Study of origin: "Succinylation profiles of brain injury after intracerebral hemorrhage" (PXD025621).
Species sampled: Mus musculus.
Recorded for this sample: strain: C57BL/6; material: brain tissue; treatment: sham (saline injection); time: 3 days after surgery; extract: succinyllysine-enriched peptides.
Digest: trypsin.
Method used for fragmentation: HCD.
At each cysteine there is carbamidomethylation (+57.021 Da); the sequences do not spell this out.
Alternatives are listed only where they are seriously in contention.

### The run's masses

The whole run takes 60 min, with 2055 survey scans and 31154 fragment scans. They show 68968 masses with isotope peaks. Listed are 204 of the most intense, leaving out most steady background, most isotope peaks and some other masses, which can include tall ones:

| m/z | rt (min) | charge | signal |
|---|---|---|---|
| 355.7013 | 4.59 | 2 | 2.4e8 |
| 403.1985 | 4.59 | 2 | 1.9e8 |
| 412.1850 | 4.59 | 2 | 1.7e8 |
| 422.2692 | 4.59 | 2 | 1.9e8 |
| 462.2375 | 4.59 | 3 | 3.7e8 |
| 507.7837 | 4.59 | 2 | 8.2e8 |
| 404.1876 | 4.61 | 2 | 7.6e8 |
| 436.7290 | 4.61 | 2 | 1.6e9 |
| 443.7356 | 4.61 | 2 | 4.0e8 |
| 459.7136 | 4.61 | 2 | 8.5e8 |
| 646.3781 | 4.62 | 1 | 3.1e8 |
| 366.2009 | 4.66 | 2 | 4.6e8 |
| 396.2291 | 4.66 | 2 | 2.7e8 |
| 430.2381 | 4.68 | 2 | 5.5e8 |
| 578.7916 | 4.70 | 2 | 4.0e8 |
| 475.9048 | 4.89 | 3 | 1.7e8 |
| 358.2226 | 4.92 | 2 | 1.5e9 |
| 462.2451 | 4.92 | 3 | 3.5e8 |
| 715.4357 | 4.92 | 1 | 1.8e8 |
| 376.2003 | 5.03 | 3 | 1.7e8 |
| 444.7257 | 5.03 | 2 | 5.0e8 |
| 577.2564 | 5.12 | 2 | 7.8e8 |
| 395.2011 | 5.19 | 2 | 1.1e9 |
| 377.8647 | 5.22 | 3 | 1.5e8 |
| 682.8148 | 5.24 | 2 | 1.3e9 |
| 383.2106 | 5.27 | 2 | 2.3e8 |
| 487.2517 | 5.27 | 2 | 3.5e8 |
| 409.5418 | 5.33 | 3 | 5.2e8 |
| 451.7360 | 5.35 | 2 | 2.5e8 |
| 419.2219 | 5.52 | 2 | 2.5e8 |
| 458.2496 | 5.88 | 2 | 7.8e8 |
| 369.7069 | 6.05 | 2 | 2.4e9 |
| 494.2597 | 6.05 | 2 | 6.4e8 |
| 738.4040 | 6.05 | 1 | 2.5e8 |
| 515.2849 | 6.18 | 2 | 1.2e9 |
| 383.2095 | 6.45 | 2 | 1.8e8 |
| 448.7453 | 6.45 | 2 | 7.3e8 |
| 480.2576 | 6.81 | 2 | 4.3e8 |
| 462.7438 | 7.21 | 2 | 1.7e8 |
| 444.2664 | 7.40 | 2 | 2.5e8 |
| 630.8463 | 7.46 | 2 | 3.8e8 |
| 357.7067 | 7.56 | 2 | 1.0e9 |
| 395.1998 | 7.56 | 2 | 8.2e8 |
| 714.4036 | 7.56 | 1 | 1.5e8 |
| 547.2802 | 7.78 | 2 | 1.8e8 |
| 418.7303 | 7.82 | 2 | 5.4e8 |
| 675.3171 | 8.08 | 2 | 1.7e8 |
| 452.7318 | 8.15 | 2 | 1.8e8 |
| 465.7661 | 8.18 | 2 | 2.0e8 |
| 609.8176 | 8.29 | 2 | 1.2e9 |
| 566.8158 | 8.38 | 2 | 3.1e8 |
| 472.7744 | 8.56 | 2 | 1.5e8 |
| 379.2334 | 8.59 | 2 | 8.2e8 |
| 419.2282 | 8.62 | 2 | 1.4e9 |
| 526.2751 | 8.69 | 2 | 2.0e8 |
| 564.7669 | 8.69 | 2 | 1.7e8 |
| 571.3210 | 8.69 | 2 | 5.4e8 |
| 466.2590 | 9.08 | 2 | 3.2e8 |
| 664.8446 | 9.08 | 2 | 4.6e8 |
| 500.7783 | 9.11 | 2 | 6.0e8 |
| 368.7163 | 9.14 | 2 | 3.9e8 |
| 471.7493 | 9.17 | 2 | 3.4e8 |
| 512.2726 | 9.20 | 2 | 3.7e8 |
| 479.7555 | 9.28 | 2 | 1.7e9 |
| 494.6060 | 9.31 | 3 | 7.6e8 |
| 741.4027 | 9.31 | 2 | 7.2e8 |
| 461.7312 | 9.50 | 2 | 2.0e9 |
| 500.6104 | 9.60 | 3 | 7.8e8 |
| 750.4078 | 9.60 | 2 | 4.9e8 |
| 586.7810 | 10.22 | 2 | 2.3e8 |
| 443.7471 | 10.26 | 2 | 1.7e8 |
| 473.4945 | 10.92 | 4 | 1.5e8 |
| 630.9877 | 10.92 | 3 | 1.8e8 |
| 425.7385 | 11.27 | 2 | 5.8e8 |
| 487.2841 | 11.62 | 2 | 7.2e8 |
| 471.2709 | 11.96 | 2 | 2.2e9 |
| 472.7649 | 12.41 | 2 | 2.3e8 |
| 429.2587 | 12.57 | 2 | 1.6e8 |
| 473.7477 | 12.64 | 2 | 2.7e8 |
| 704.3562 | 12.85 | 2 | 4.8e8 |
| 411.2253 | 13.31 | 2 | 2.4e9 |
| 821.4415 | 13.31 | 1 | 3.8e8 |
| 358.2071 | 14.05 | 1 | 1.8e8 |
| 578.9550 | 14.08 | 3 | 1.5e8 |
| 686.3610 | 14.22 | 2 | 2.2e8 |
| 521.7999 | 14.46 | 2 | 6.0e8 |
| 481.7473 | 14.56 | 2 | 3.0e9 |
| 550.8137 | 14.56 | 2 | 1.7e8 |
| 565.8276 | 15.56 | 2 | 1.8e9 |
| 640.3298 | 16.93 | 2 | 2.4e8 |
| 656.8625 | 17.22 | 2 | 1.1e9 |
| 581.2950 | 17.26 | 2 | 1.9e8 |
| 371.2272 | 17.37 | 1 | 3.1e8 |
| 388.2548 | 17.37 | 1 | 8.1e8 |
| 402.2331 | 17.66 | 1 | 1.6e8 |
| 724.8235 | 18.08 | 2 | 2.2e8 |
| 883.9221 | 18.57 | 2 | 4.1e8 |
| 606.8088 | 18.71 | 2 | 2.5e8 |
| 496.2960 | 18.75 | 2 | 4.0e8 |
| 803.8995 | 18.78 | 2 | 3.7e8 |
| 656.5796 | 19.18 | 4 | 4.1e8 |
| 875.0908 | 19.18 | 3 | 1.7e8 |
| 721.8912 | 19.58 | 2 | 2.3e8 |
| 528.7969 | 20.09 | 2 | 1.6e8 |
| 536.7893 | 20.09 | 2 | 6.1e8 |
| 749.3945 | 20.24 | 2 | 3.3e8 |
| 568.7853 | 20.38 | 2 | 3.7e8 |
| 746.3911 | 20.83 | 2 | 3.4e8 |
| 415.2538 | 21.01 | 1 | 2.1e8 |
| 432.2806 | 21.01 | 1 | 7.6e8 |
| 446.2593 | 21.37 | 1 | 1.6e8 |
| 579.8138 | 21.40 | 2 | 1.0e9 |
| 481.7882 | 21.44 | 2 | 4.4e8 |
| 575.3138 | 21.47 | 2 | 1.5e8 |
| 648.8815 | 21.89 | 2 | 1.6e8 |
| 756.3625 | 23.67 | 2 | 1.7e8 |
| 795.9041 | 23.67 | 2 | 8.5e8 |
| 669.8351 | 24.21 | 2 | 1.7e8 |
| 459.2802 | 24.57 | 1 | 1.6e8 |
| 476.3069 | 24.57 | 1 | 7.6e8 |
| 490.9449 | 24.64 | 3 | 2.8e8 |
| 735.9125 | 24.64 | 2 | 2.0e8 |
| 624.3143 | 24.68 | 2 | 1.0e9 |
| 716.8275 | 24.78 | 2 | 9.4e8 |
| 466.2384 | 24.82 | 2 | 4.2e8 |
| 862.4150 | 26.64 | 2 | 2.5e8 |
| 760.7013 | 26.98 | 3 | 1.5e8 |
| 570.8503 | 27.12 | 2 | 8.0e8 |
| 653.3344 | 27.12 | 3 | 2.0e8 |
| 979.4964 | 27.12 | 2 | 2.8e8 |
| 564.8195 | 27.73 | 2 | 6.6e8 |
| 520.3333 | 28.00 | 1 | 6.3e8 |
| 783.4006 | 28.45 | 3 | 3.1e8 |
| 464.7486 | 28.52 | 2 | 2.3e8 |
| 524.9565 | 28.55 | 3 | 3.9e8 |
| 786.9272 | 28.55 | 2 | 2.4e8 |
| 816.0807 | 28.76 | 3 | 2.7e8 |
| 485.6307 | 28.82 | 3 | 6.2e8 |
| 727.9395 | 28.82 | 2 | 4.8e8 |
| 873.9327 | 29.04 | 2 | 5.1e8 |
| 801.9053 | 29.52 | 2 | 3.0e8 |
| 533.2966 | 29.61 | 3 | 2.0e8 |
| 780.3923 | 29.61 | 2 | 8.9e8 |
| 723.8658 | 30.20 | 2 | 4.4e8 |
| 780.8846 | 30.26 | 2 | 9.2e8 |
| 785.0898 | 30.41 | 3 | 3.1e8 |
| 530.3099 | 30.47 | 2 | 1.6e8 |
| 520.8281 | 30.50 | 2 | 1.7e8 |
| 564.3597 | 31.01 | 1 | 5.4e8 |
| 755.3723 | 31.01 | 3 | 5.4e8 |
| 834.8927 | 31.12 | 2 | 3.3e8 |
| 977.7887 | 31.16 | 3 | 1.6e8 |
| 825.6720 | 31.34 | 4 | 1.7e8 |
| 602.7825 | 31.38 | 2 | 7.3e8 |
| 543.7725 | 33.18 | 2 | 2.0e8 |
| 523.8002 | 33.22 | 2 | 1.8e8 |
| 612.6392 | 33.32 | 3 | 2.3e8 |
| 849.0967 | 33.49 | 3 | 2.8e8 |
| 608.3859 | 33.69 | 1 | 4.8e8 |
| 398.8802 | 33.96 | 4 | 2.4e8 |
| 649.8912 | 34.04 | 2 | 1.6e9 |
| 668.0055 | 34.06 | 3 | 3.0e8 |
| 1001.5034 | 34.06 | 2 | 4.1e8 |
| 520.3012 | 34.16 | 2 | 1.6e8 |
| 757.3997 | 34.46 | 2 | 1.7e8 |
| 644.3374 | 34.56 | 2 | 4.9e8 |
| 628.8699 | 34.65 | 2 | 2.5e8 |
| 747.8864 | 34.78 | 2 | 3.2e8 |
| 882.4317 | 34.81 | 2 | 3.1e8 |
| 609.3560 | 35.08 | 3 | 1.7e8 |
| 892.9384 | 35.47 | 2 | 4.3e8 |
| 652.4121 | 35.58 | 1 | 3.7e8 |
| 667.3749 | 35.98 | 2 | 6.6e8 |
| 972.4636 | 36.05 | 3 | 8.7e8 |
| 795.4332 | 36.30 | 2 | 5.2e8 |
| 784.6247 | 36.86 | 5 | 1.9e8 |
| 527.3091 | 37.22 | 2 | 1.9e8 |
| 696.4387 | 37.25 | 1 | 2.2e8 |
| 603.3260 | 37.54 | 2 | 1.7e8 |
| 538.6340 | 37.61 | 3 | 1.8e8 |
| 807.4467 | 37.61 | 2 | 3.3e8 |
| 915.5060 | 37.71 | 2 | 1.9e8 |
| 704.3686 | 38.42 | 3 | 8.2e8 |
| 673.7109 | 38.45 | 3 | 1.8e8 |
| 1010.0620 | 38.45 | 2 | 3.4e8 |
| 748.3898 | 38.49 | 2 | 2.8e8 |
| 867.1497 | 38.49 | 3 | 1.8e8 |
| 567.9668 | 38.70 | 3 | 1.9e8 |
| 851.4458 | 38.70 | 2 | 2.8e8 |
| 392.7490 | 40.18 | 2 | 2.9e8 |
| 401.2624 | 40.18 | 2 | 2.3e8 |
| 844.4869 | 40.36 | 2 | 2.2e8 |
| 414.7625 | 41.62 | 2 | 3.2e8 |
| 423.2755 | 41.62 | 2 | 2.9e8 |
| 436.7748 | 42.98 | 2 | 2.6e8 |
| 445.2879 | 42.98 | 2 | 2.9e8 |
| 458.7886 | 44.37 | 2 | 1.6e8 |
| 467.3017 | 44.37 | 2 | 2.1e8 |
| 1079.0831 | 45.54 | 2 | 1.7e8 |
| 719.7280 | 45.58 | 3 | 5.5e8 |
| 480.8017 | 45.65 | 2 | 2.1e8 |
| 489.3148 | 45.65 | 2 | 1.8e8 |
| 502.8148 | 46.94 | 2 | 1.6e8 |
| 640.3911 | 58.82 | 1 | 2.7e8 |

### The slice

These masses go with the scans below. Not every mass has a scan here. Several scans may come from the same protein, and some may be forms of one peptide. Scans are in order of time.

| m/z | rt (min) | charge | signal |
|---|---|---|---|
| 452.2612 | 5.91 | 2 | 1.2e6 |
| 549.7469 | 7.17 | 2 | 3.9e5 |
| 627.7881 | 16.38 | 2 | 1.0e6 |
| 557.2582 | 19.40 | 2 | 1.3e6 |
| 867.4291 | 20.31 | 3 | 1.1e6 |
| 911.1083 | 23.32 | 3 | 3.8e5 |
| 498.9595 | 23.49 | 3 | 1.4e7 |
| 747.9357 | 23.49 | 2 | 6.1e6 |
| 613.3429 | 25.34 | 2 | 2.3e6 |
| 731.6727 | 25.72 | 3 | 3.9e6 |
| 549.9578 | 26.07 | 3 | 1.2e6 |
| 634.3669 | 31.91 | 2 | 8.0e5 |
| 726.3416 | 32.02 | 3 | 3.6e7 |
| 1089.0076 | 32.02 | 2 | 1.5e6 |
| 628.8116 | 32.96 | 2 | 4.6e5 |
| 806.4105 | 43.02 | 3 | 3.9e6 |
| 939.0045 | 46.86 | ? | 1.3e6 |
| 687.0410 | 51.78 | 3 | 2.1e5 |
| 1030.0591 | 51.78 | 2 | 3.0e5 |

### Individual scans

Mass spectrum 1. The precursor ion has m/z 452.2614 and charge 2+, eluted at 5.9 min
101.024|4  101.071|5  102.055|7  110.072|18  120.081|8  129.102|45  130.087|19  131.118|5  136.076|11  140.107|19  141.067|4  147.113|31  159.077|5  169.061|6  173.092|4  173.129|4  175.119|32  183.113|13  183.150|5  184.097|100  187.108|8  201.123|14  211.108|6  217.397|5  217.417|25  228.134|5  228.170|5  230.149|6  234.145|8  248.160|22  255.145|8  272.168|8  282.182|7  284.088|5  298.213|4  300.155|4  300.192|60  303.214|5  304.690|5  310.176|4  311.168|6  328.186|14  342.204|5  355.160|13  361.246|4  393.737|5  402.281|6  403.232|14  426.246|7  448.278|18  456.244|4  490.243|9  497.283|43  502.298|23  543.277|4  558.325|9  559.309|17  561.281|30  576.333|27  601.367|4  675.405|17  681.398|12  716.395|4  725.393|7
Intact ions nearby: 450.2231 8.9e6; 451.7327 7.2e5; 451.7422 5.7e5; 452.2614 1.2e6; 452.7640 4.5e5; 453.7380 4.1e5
Annotation:
mz,ion
147.113,y1
248.160,y2
361.246,y3
448.278,y4
576.333,y5
675.405,y6
328.186,b2
456.244,b3
543.277,b4
129.102,y1-H2O
130.087,y1-NH3
230.149,y2-H2O
558.325,y5-H2O
559.309,y5-NH3
310.176,b2-H2O
201.123,a1
300.192,a2
101.071,Q immonium
Assignment: K(succ)VQSLTK (prob. 0.99)
From: Excitatory amino acid transporter 1 (Slc1a3, P56564)

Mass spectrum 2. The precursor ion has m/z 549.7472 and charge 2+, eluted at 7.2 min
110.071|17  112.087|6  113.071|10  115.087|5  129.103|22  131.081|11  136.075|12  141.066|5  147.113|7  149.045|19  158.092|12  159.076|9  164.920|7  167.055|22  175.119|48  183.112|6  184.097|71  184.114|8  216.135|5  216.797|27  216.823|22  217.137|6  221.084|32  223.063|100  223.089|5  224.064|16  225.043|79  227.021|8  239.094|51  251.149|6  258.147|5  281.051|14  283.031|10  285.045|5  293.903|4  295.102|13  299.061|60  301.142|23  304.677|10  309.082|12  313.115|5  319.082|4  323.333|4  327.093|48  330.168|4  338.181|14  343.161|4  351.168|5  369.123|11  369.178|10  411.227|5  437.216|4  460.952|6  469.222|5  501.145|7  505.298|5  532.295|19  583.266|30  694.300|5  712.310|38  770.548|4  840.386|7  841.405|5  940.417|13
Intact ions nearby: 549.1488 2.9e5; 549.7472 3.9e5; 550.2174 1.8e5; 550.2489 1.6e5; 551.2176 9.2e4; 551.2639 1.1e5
Annotation:
mz,ion
175.119,y1
338.181,y2
469.222,y3
583.266,y4
712.310,y5
940.417,y6
159.076,b2
158.092,y1-NH3
694.300,y5-H2O
141.066,b2-H2O
369.178,b3-H2O
131.081,a2
112.087,R-NH3 immonium
136.075,Y immonium
Assignment: GTK(succ)ENMYR (prob. 0.99)
From: Excitatory amino acid transporter 1 (Slc1a3, P56564)

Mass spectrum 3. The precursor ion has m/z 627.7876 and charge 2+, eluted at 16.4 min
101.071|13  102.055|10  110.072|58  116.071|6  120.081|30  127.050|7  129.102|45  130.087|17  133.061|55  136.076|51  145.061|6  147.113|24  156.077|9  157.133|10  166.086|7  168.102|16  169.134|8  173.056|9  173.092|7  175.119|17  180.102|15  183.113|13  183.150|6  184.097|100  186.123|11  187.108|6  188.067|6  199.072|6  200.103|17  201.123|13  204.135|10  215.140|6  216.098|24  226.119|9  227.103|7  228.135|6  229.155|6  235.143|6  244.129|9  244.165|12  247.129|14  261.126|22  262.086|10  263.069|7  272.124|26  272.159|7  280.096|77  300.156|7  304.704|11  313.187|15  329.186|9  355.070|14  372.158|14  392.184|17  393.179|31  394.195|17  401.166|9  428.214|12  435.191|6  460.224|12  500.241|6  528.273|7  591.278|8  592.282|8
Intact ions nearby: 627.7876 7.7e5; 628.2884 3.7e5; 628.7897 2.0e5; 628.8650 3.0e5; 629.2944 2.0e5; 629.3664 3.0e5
Annotation:
mz,ion
133.061,y1
280.096,y2
393.179,y3
592.282,y5
173.056,b2
272.124,b3
435.191,b4
216.098,y2-CH4SO
262.086,y2-H2O
263.069,y2-NH3
145.061,a2
244.129,a3
313.187,AQI internal
428.214,K(succ)AQ internal
460.224,AQIM(ox) internal
591.278,YK(succ)AQ internal
101.071,Q immonium
136.076,Y immonium
Assignment: GDVYK(succ)AQIM(ox)N (prob. 0.90)
From: Lipoamide acyltransferase component of branched-chain alpha-keto acid dehydrogenase complex, mitochondrial (Dbt, P53395)

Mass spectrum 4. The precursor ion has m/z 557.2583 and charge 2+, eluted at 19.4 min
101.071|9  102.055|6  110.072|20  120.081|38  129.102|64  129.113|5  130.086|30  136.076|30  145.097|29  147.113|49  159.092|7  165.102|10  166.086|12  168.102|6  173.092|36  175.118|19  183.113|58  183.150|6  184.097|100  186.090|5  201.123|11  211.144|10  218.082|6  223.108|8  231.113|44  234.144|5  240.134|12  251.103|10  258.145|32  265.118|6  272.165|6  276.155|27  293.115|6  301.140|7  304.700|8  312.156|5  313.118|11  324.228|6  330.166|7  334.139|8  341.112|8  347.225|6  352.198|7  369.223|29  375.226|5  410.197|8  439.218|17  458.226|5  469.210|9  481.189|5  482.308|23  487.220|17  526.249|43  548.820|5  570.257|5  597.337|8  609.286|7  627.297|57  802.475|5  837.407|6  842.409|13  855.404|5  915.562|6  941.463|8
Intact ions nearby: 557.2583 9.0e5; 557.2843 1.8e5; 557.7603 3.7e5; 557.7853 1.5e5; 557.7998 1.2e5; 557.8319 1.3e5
Annotation:
mz,ion
147.113,y1
276.155,y2
439.218,y3
526.249,y4
627.297,y5
855.404,y6
487.220,b3
129.102,y1-H2O
130.086,y1-NH3
258.145,y2-H2O
609.286,y5-H2O
469.210,b3-H2O
570.257,b4-H2O
231.113,a2
481.189,TSYE internal
101.071,Q immonium
102.055,E immonium
120.081,F immonium
136.076,Y immonium
Assignment: (pyro)-QFK(succ)TSYEK (prob. 0.99)
From: Excitatory amino acid transporter 1 (Slc1a3, P56564)

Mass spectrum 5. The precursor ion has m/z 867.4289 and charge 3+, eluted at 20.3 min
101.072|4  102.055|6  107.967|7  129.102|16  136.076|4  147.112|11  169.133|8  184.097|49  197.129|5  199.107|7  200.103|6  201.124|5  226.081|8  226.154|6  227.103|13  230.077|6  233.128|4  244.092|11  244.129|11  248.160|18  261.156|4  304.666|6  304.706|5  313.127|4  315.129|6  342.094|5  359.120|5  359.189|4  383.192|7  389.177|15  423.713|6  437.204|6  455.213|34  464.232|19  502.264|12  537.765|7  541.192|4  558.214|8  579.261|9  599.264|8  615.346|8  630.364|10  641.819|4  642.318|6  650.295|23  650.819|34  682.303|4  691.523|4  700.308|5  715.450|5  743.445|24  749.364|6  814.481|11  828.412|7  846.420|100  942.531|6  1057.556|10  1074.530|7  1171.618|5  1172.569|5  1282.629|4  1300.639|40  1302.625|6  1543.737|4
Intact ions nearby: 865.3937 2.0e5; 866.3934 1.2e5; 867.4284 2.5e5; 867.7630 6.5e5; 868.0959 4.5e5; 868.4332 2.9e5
Annotation:
mz,ion
147.112,y1
248.160,y2
464.232,y4
579.261,y5
650.295,y6
749.364,y7
846.420,y8
423.713,y8++
1074.530,y9
537.765,y9++
1543.737,y13
226.154,b2
630.364,b5
743.445,b6
814.481,b7
942.531,b8
1057.556,b9
1171.618,b10
1300.639,b11
650.819,b11++
129.102,y1-H2O
359.189,y3-H2O
828.412,y8-H2O
1282.629,b11-H2O
641.819,b11-H2O++
642.318,b11-NH3++
715.450,a6
169.133,PV-CO internal
197.129,PV internal
199.107,EP-CO internal
200.103,AQ internal
227.103,EP internal
230.077,DN internal
244.092,QD internal
315.129,AQD internal
359.120,DNE internal
383.192,PVAD internal
437.204,PEK(succ)-H2O internal
455.213,PEK(succ) internal
502.264,PYQL internal
599.264,PVADSE internal
615.346,PYQLI internal
101.072,Q immonium
102.055,E immonium
136.076,Y immonium
Assignment: KPYQLIAQDNEPEK(succ)PVADSETK (prob. 0.99)
From: Excitatory amino acid transporter 1 (Slc1a3, P56564)

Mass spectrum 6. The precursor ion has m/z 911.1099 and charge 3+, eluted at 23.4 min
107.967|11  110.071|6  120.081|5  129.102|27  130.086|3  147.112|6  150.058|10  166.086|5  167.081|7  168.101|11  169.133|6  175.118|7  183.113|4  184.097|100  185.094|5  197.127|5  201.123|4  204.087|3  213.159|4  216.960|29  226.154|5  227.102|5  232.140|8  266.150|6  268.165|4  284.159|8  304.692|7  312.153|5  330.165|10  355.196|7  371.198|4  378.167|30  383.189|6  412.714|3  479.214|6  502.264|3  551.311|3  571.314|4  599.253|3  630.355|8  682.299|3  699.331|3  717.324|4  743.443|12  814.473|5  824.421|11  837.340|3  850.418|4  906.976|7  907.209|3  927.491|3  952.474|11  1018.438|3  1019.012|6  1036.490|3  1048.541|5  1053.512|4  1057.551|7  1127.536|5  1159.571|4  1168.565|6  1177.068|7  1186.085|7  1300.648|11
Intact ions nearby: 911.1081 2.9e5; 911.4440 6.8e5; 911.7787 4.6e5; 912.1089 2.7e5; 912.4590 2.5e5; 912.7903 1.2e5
Relative to scan 5, this peptide measures about 131.04 Da heavier. Recurring here: scan 5's b2, b5, b6, b7, b9 and b11.
Annotation:
mz,ion
150.058,y1
378.167,y2
479.214,y3
226.154,b2
630.355,b5
743.443,b6
814.473,b7
1057.551,b9
1300.648,b11
1019.012,b18++
1053.512,b19-H2O++
1168.565,b21-H2O++
268.165,PVA internal
355.196,PEK internal
383.189,PVAD internal
502.264,PYQL internal
551.311,PEKPV internal
Assignment: KPYQLIAQDNEPEKPVADSETK(succ)M (prob. 0.90)
From: Excitatory amino acid transporter 1 (Slc1a3, P56564)

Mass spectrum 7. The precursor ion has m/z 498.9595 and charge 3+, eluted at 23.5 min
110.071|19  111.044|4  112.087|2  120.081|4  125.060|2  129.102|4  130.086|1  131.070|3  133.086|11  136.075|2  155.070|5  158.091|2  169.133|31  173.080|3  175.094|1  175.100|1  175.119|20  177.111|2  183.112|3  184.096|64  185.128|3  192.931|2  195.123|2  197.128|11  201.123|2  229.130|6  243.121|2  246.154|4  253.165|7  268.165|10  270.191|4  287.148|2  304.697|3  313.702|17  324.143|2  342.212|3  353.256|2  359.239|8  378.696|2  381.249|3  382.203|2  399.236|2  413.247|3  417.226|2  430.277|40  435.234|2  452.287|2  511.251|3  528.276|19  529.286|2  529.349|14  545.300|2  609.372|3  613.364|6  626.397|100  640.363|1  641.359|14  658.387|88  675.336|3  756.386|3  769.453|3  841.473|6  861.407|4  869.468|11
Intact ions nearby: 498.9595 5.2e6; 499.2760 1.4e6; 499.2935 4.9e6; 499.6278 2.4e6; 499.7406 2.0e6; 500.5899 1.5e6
Annotation:
mz,ion
175.119,y1
246.154,y2
359.239,y3
430.277,y4
529.349,y5
626.397,y6
313.702,y6++
270.191,b2
399.236,b3
528.276,b4
641.359,b5
869.468,b6
435.234,b6++
158.091,y1-NH3
229.130,y2-NH3
342.212,y3-NH3
413.247,y4-NH3
609.372,y6-NH3
253.165,b2-NH3
382.203,b3-NH3
511.251,b4-NH3
613.364,a5
841.473,a6
169.133,PV-CO internal
185.128,AL internal
197.128,PV internal
268.165,PVA internal
381.249,PVAL internal
452.287,PVALA internal
112.087,R-NH3 immonium
Assignment: LREELK(succ)PVALAR (prob. 0.99)
From: Lipoamide acyltransferase component of branched-chain alpha-keto acid dehydrogenase complex, mitochondrial (Dbt, P53395)

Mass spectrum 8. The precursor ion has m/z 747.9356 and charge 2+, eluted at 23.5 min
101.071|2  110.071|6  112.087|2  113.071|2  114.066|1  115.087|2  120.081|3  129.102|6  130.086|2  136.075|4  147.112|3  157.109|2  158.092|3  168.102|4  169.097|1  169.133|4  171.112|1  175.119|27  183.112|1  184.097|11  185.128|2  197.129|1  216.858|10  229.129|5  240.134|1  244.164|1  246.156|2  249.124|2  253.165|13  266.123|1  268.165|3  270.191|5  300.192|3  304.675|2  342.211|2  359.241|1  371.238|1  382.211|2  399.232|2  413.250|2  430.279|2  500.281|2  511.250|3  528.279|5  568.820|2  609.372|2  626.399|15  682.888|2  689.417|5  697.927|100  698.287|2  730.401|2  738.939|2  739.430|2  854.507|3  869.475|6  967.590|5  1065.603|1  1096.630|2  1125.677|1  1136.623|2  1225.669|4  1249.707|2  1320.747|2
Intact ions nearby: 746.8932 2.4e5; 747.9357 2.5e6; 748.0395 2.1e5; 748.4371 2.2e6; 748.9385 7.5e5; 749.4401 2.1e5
Same neutral mass as scan 7, in a different charge state and at about the same time. Shared peaks include that scan's b3, b4, b6, y1, y2, y3, y4 and y6.
Annotation:
mz,ion
175.119,y1
246.156,y2
359.241,y3
430.279,y4
626.399,y6
854.507,y7
967.590,y8
1096.630,y9
1225.669,y10
270.191,b2
399.232,b3
528.279,b4
869.475,b6
1065.603,b8
1136.623,b9
568.820,b9++
1249.707,b10
1320.747,b11
157.109,y1-H2O
158.092,y1-NH3
229.129,y2-NH3
342.211,y3-NH3
413.250,y4-NH3
609.372,y6-NH3
682.888,y11-NH3++
253.165,b2-NH3
382.211,b3-NH3
511.250,b4-NH3
371.238,a3
500.281,a4
738.939,precursor-H2O++
739.430,precursor-NH3++
268.165,PVA internal
112.087,R-NH3 immonium
Assignment: LREELK(succ)PVALAR (prob. 0.99)
From: Lipoamide acyltransferase component of branched-chain alpha-keto acid dehydrogenase complex, mitochondrial (Dbt, P53395)

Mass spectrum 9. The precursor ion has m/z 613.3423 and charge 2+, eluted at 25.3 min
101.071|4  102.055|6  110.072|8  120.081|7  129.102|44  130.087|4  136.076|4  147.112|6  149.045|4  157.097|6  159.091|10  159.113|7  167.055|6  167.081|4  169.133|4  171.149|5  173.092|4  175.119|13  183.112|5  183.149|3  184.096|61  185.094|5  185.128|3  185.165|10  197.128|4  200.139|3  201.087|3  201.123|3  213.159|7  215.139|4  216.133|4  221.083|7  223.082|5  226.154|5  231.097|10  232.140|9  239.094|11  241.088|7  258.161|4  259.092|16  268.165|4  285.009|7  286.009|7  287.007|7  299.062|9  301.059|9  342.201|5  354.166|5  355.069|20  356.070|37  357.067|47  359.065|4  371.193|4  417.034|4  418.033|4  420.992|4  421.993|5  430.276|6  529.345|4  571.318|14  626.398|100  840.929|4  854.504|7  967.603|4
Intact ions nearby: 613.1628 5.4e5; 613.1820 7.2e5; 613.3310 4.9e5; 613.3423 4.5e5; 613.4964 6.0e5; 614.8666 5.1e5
Against scan 8, the neutral mass is about 269.19 Da lighter. The peaks in common include scan 8's y1, y4, y6, y7 and y8. Moved by the same mass: scan 8's b4 to 259.092 (b2 here).
Annotation:
mz,ion
175.119,y1
430.276,y4
529.345,y5
626.398,y6
854.504,y7
967.603,y8
259.092,b2
354.166,b3-H2O
102.055,a1
231.097,a2
268.165,PVA internal
Assignment: EELK(succ)PVALAR (prob. 0.99)
From: Lipoamide acyltransferase component of branched-chain alpha-keto acid dehydrogenase complex, mitochondrial (Dbt, P53395)

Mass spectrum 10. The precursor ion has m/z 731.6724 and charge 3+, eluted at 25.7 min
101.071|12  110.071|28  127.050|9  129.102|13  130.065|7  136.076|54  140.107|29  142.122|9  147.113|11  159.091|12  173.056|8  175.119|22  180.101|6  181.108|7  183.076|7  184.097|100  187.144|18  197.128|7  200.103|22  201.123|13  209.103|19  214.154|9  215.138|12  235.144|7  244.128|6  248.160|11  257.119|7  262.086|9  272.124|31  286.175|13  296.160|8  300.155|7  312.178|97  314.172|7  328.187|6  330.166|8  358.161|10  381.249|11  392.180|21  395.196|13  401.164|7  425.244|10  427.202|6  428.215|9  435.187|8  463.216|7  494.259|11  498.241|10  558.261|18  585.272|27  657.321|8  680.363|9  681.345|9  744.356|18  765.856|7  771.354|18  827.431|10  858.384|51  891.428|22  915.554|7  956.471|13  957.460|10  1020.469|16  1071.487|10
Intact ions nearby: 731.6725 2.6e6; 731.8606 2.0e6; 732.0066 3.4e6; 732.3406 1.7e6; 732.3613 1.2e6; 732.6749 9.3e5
Relative to scan 3, the neutral mass is about 938.43 Da heavier. Recurring here: that scan's b2, b3 and b4. Shifted by that mass: that scan's y1 to 1071.487 (y9 here).
Annotation:
mz,ion
175.119,y1
312.178,y2
427.202,y3
498.241,y4
585.272,y5
771.354,y6
858.384,y7
957.460,y8
1071.487,y9
765.856,y13++
173.056,b2
272.124,b3
435.187,b4
244.128,a3
428.215,K(succ)AQ internal
463.216,YK(succ)A internal
101.071,Q immonium
110.071,H immonium
136.076,Y immonium
159.091,W immonium
Assignment: GDVYK(succ)AQIM(ox)NVSWSADHR (prob. 0.99)
From: Lipoamide acyltransferase component of branched-chain alpha-keto acid dehydrogenase complex, mitochondrial (Dbt, P53395)

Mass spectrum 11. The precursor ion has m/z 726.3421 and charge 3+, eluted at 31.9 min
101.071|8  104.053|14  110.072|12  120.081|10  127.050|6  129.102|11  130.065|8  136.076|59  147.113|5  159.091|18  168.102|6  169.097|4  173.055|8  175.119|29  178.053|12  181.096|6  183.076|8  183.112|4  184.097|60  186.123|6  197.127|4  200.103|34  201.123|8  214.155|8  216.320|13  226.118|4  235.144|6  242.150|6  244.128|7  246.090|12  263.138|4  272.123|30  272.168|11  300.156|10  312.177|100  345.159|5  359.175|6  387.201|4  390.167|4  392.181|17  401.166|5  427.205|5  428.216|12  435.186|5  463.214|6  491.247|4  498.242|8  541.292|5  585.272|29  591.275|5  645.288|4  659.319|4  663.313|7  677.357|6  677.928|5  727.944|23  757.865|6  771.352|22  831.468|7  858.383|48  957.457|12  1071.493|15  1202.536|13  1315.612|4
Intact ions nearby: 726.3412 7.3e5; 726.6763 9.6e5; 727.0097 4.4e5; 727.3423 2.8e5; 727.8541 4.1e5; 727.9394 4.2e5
Against scan 10, this peptide measures about 15.99 Da lighter. Recurring here: that scan's y2, y3, y4, y5, y6, y7, y8 and y9. Moved by the same mass, divided by the ion's charge: scan 10's y13++ to 757.865.
Annotation:
mz,ion
175.119,y1
312.177,y2
427.205,y3
498.242,y4
585.272,y5
771.352,y6
858.383,y7
957.457,y8
1071.493,y9
1202.536,y10
1315.612,y11
757.865,y13++
173.055,b2
272.123,b3
435.186,b4
645.288,b5-H2O
244.128,a3
200.103,AQ internal
214.155,QI-CO internal
235.144,VY-CO internal
242.150,QI internal
246.090,MN internal
263.138,VY internal
300.156,K(succ)A internal
345.159,MNV internal
359.175,IMN internal
392.181,YK(succ) internal
428.216,K(succ)AQ internal
491.247,VYK(succ) internal
591.275,YK(succ)AQ internal
101.071,Q immonium
104.053,M immonium
110.072,H immonium
136.076,Y immonium
159.091,W immonium
Assignment: GDVYK(succ)AQIMNVSWSADHR (prob. 0.99)
From: Lipoamide acyltransferase component of branched-chain alpha-keto acid dehydrogenase complex, mitochondrial (Dbt, P53395)

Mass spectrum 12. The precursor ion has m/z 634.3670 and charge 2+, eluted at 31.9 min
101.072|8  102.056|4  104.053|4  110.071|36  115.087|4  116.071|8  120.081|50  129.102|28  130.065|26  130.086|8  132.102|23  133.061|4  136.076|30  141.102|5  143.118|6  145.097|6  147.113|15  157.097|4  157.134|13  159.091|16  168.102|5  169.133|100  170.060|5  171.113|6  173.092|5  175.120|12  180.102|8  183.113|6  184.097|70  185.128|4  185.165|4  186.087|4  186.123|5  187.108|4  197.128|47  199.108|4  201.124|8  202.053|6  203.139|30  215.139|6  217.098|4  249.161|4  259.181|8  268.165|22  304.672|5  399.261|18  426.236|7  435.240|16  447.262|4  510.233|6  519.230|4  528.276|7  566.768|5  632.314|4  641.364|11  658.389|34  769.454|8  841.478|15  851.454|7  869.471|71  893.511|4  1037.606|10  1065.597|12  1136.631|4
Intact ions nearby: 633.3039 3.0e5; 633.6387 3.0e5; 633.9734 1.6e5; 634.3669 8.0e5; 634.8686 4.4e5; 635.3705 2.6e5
Relative to scan 8, this peptide measures about 227.14 Da lighter. Recurring here: scan 8's b4, b6, b8 and b9. Moved by the same mass: that scan's y3 to 132.102 (y1 here), y4 to 203.139 (y2 here), y6 to 399.261 (y4 here).
Annotation:
mz,ion
132.102,y1
203.139,y2
399.261,y4
528.276,b4
641.364,b5
869.471,b6
435.240,b6++
1065.597,b8
1136.631,b9
185.128,y2-H2O
851.454,b6-H2O
426.236,b6-H2O++
841.478,a6
268.165,PVA internal
102.056,E immonium
Assignment: LREELK(succ)PVAL (prob. 0.90)
From: Lipoamide acyltransferase component of branched-chain alpha-keto acid dehydrogenase complex, mitochondrial (Dbt, P53395)

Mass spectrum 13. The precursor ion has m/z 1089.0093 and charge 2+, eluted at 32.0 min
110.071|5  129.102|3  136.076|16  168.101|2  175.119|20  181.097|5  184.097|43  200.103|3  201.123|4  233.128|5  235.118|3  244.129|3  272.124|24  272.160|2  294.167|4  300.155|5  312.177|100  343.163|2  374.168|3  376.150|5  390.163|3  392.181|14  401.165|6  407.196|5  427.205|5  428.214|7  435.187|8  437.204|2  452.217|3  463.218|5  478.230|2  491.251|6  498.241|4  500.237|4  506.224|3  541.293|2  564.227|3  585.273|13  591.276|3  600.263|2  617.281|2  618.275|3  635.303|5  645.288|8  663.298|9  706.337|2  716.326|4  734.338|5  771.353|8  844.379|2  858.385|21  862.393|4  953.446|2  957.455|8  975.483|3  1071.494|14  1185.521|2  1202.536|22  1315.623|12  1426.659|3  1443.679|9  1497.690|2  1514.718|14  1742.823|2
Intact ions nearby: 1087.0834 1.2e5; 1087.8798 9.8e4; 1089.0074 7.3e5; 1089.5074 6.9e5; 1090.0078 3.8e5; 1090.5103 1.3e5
Same neutral mass as scan 11, at another charge and at about the same time. Shared peaks include that scan's y4, y5, y6, y7, y8, y9, y10 and y11.
Annotation:
mz,ion
175.119,y1
312.177,y2
427.205,y3
498.241,y4
585.273,y5
771.353,y6
858.385,y7
957.455,y8
1071.494,y9
1202.536,y10
1315.623,y11
1443.679,y12
1514.718,y13
1742.823,y14
953.446,y15++
272.124,b3
435.187,b4
663.298,b5
734.338,b6
862.393,b7
975.483,b8
294.167,y2-H2O
1426.659,y12-NH3
1497.690,y13-NH3
645.288,b5-H2O
716.326,b6-H2O
844.379,b7-H2O
244.129,a3
407.196,a4
635.303,a5
706.337,a6
200.103,AQ internal
272.160,K(succ)A-CO internal
300.155,K(succ)A internal
392.181,YK(succ) internal
428.214,K(succ)AQ internal
463.218,YK(succ)A internal
491.251,VYK(succ) internal
591.276,YK(succ)AQ internal
110.071,H immonium
136.076,Y immonium
Assignment: GDVYK(succ)AQIMNVSWSADHR (prob. 0.99)
From: Lipoamide acyltransferase component of branched-chain alpha-keto acid dehydrogenase complex, mitochondrial (Dbt, P53395)

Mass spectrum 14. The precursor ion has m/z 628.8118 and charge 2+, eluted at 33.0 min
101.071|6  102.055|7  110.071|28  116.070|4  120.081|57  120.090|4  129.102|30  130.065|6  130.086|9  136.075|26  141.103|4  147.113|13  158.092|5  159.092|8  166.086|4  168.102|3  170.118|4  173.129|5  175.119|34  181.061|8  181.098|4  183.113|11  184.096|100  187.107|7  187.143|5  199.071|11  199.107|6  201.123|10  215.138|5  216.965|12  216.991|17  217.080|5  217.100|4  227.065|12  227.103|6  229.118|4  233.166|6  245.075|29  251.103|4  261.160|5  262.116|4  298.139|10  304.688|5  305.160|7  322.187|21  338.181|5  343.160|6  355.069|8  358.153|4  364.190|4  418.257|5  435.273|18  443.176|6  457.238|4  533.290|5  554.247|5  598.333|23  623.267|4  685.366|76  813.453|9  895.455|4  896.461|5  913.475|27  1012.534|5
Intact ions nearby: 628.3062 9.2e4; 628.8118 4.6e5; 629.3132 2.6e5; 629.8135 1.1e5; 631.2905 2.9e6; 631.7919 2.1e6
Annotation:
mz,ion
175.119,y1
322.187,y2
435.273,y3
598.333,y4
685.366,y5
913.475,y6
457.238,y6++
1012.534,y7
245.075,b2
158.092,y1-NH3
305.160,y2-NH3
895.455,y6-H2O
896.461,y6-NH3
227.065,b2-H2O
554.247,b4-H2O
102.055,a1
217.080,a2
233.166,LF-CO internal
251.103,SY internal
261.160,LF internal
120.081,F immonium
136.075,Y immonium
Assignment: EDVK(succ)SYLFR (prob. 0.99)
From: Excitatory amino acid transporter 1 (Slc1a3, P56564)

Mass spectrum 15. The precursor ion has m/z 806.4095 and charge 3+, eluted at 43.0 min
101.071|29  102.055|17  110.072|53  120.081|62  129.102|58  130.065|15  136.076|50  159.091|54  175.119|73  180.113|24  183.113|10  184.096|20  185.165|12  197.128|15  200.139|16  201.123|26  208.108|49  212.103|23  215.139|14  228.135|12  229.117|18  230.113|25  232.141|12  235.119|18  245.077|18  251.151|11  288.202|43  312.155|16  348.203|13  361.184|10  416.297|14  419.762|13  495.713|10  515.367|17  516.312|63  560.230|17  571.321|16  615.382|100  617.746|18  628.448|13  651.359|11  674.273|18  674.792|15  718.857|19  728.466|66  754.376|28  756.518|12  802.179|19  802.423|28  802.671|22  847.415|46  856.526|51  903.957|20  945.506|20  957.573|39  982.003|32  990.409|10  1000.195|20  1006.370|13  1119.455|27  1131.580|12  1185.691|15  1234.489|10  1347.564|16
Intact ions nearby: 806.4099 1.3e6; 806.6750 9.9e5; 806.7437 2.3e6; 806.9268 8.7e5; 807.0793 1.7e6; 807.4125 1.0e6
Annotation:
mz,ion
175.119,y1
288.202,y2
516.312,y3
615.382,y4
728.466,y5
856.526,y6
957.573,y7
1185.691,y9
348.203,b3
990.409,b8
495.713,b8++
1119.455,b9
560.230,b9++
1347.564,b11
197.128,LT-H2O internal
201.123,ID-CO internal
212.103,TQ-H2O internal
215.139,LT internal
229.117,ID internal
230.113,TQ internal
235.119,PH internal
245.077,DE internal
101.071,Q immonium
102.055,E immonium
110.072,H immonium
120.081,F immonium
136.076,Y immonium
Assignment: IPHFGYCDEIDLTQLVK(succ)LR (prob. 0.99)
From: Lipoamide acyltransferase component of branched-chain alpha-keto acid dehydrogenase complex, mitochondrial (Dbt, P53395)

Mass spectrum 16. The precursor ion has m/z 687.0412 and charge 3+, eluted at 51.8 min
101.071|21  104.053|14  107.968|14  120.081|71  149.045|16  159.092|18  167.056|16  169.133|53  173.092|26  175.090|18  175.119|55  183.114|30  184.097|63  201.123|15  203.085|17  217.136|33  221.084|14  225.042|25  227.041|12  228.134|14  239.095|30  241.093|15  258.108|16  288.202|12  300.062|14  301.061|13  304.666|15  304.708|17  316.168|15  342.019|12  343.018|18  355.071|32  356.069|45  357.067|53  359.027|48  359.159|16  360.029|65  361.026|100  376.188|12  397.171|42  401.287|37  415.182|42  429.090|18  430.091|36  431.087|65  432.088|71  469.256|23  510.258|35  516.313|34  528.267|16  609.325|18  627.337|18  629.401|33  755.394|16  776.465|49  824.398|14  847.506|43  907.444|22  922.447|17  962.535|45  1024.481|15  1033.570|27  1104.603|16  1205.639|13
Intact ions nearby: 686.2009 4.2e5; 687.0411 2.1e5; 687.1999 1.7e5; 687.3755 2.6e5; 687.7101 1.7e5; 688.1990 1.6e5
Annotation:
mz,ion
175.119,y1
288.202,y2
401.287,y3
516.313,y4
629.401,y5
776.465,y6
847.506,y7
962.535,y8
1033.570,y9
1104.603,y10
1205.639,y11
415.182,b3
528.267,b4
627.337,b5
755.394,b6
397.171,b3-H2O
510.258,b4-H2O
609.325,b5-H2O
469.256,b8-H2O++
258.108,AAD internal
359.159,TAAD internal
376.188,FLD internal
101.071,Q immonium
120.081,F immonium
Assignment: EGK(succ)IVQVTAADAFLDLIR (prob. 0.99)
From: Excitatory amino acid transporter 1 (Slc1a3, P56564)

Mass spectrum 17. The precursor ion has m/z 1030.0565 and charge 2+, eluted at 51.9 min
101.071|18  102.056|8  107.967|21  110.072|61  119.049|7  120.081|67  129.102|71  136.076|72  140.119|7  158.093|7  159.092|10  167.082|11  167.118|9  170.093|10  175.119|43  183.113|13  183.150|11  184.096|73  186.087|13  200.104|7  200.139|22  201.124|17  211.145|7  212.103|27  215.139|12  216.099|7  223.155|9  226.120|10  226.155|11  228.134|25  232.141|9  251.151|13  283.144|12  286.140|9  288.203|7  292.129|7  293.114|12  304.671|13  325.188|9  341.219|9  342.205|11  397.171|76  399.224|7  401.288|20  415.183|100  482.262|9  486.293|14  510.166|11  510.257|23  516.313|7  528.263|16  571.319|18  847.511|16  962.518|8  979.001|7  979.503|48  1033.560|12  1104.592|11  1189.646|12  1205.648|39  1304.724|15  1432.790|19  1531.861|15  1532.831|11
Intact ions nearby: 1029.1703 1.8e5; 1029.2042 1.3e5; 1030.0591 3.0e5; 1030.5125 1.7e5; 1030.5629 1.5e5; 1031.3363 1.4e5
Same neutral mass as scan 16, in a different charge state and at about the same time. Shared peaks include scan 16's y2, y3, y4, y7, y8, y9, y10 and y11.
Annotation:
mz,ion
175.119,y1
288.203,y2
401.288,y3
516.313,y4
847.511,y7
962.518,y8
1033.560,y9
1104.592,y10
1205.648,y11
1304.724,y12
1432.790,y13
1531.861,y14
415.183,b3
528.263,b4
158.093,y1-NH3
397.171,b3-H2O
510.257,b4-H2O
102.056,a1
341.219,IVQ internal
342.205,LDL internal
399.224,GK(succ)I internal
101.071,Q immonium
120.081,F immonium
Assignment: EGK(succ)IVQVTAADAFLDLIR (prob. 0.99)
From: Excitatory amino acid transporter 1 (Slc1a3, P56564)

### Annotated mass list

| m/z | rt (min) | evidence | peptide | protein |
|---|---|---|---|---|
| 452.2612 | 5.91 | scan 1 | K(succ)VQSLTK | Slc1a3 |
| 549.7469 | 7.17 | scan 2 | GTK(succ)ENMYR | Slc1a3 |
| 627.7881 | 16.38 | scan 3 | GDVYK(succ)AQIM(ox)N | Dbt |
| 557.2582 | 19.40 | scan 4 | (pyro)-QFK(succ)TSYEK | Slc1a3 |
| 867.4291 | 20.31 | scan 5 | KPYQLIAQDNEPEK(succ)PVADSETK | Slc1a3 |
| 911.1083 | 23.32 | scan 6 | KPYQLIAQDNEPEKPVADSETK(succ)M | Slc1a3 |
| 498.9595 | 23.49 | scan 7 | LREELK(succ)PVALAR | Dbt |
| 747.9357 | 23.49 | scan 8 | LREELK(succ)PVALAR | Dbt |
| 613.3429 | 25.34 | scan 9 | EELK(succ)PVALAR | Dbt |
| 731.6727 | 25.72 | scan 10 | GDVYK(succ)AQIM(ox)NVSWSADHR | Dbt |
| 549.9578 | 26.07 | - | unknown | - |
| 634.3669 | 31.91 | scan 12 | LREELK(succ)PVAL | Dbt |
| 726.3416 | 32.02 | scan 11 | GDVYK(succ)AQIMNVSWSADHR | Dbt |
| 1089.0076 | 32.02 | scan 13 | GDVYK(succ)AQIMNVSWSADHR | Dbt |
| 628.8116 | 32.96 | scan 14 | EDVK(succ)SYLFR | Slc1a3 |
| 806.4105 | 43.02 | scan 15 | IPHFGYCDEIDLTQLVK(succ)LR | Dbt |
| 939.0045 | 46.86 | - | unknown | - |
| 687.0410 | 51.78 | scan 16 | EGK(succ)IVQVTAADAFLDLIR | Slc1a3 |
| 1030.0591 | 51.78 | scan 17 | EGK(succ)IVQVTAADAFLDLIR | Slc1a3 |

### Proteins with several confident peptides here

- Scans 1, 2, 4, 5, 6, 14, 16 and 17: 7 peptides of Excitatory amino acid transporter 1 (Slc1a3, P56564). These scans cover residues 32-47, 150-175, 189-196 and 521-543 of its 543 residues.
- Scans 3, 7, 8, 9, 10, 11, 12, 13 and 15: 6 peptides of Lipoamide acyltransferase component of branched-chain alpha-keto acid dehydrogenase complex, mitochondrial (Dbt, P53395). These scans cover residues 273-301 and 436-453 of its 482 residues.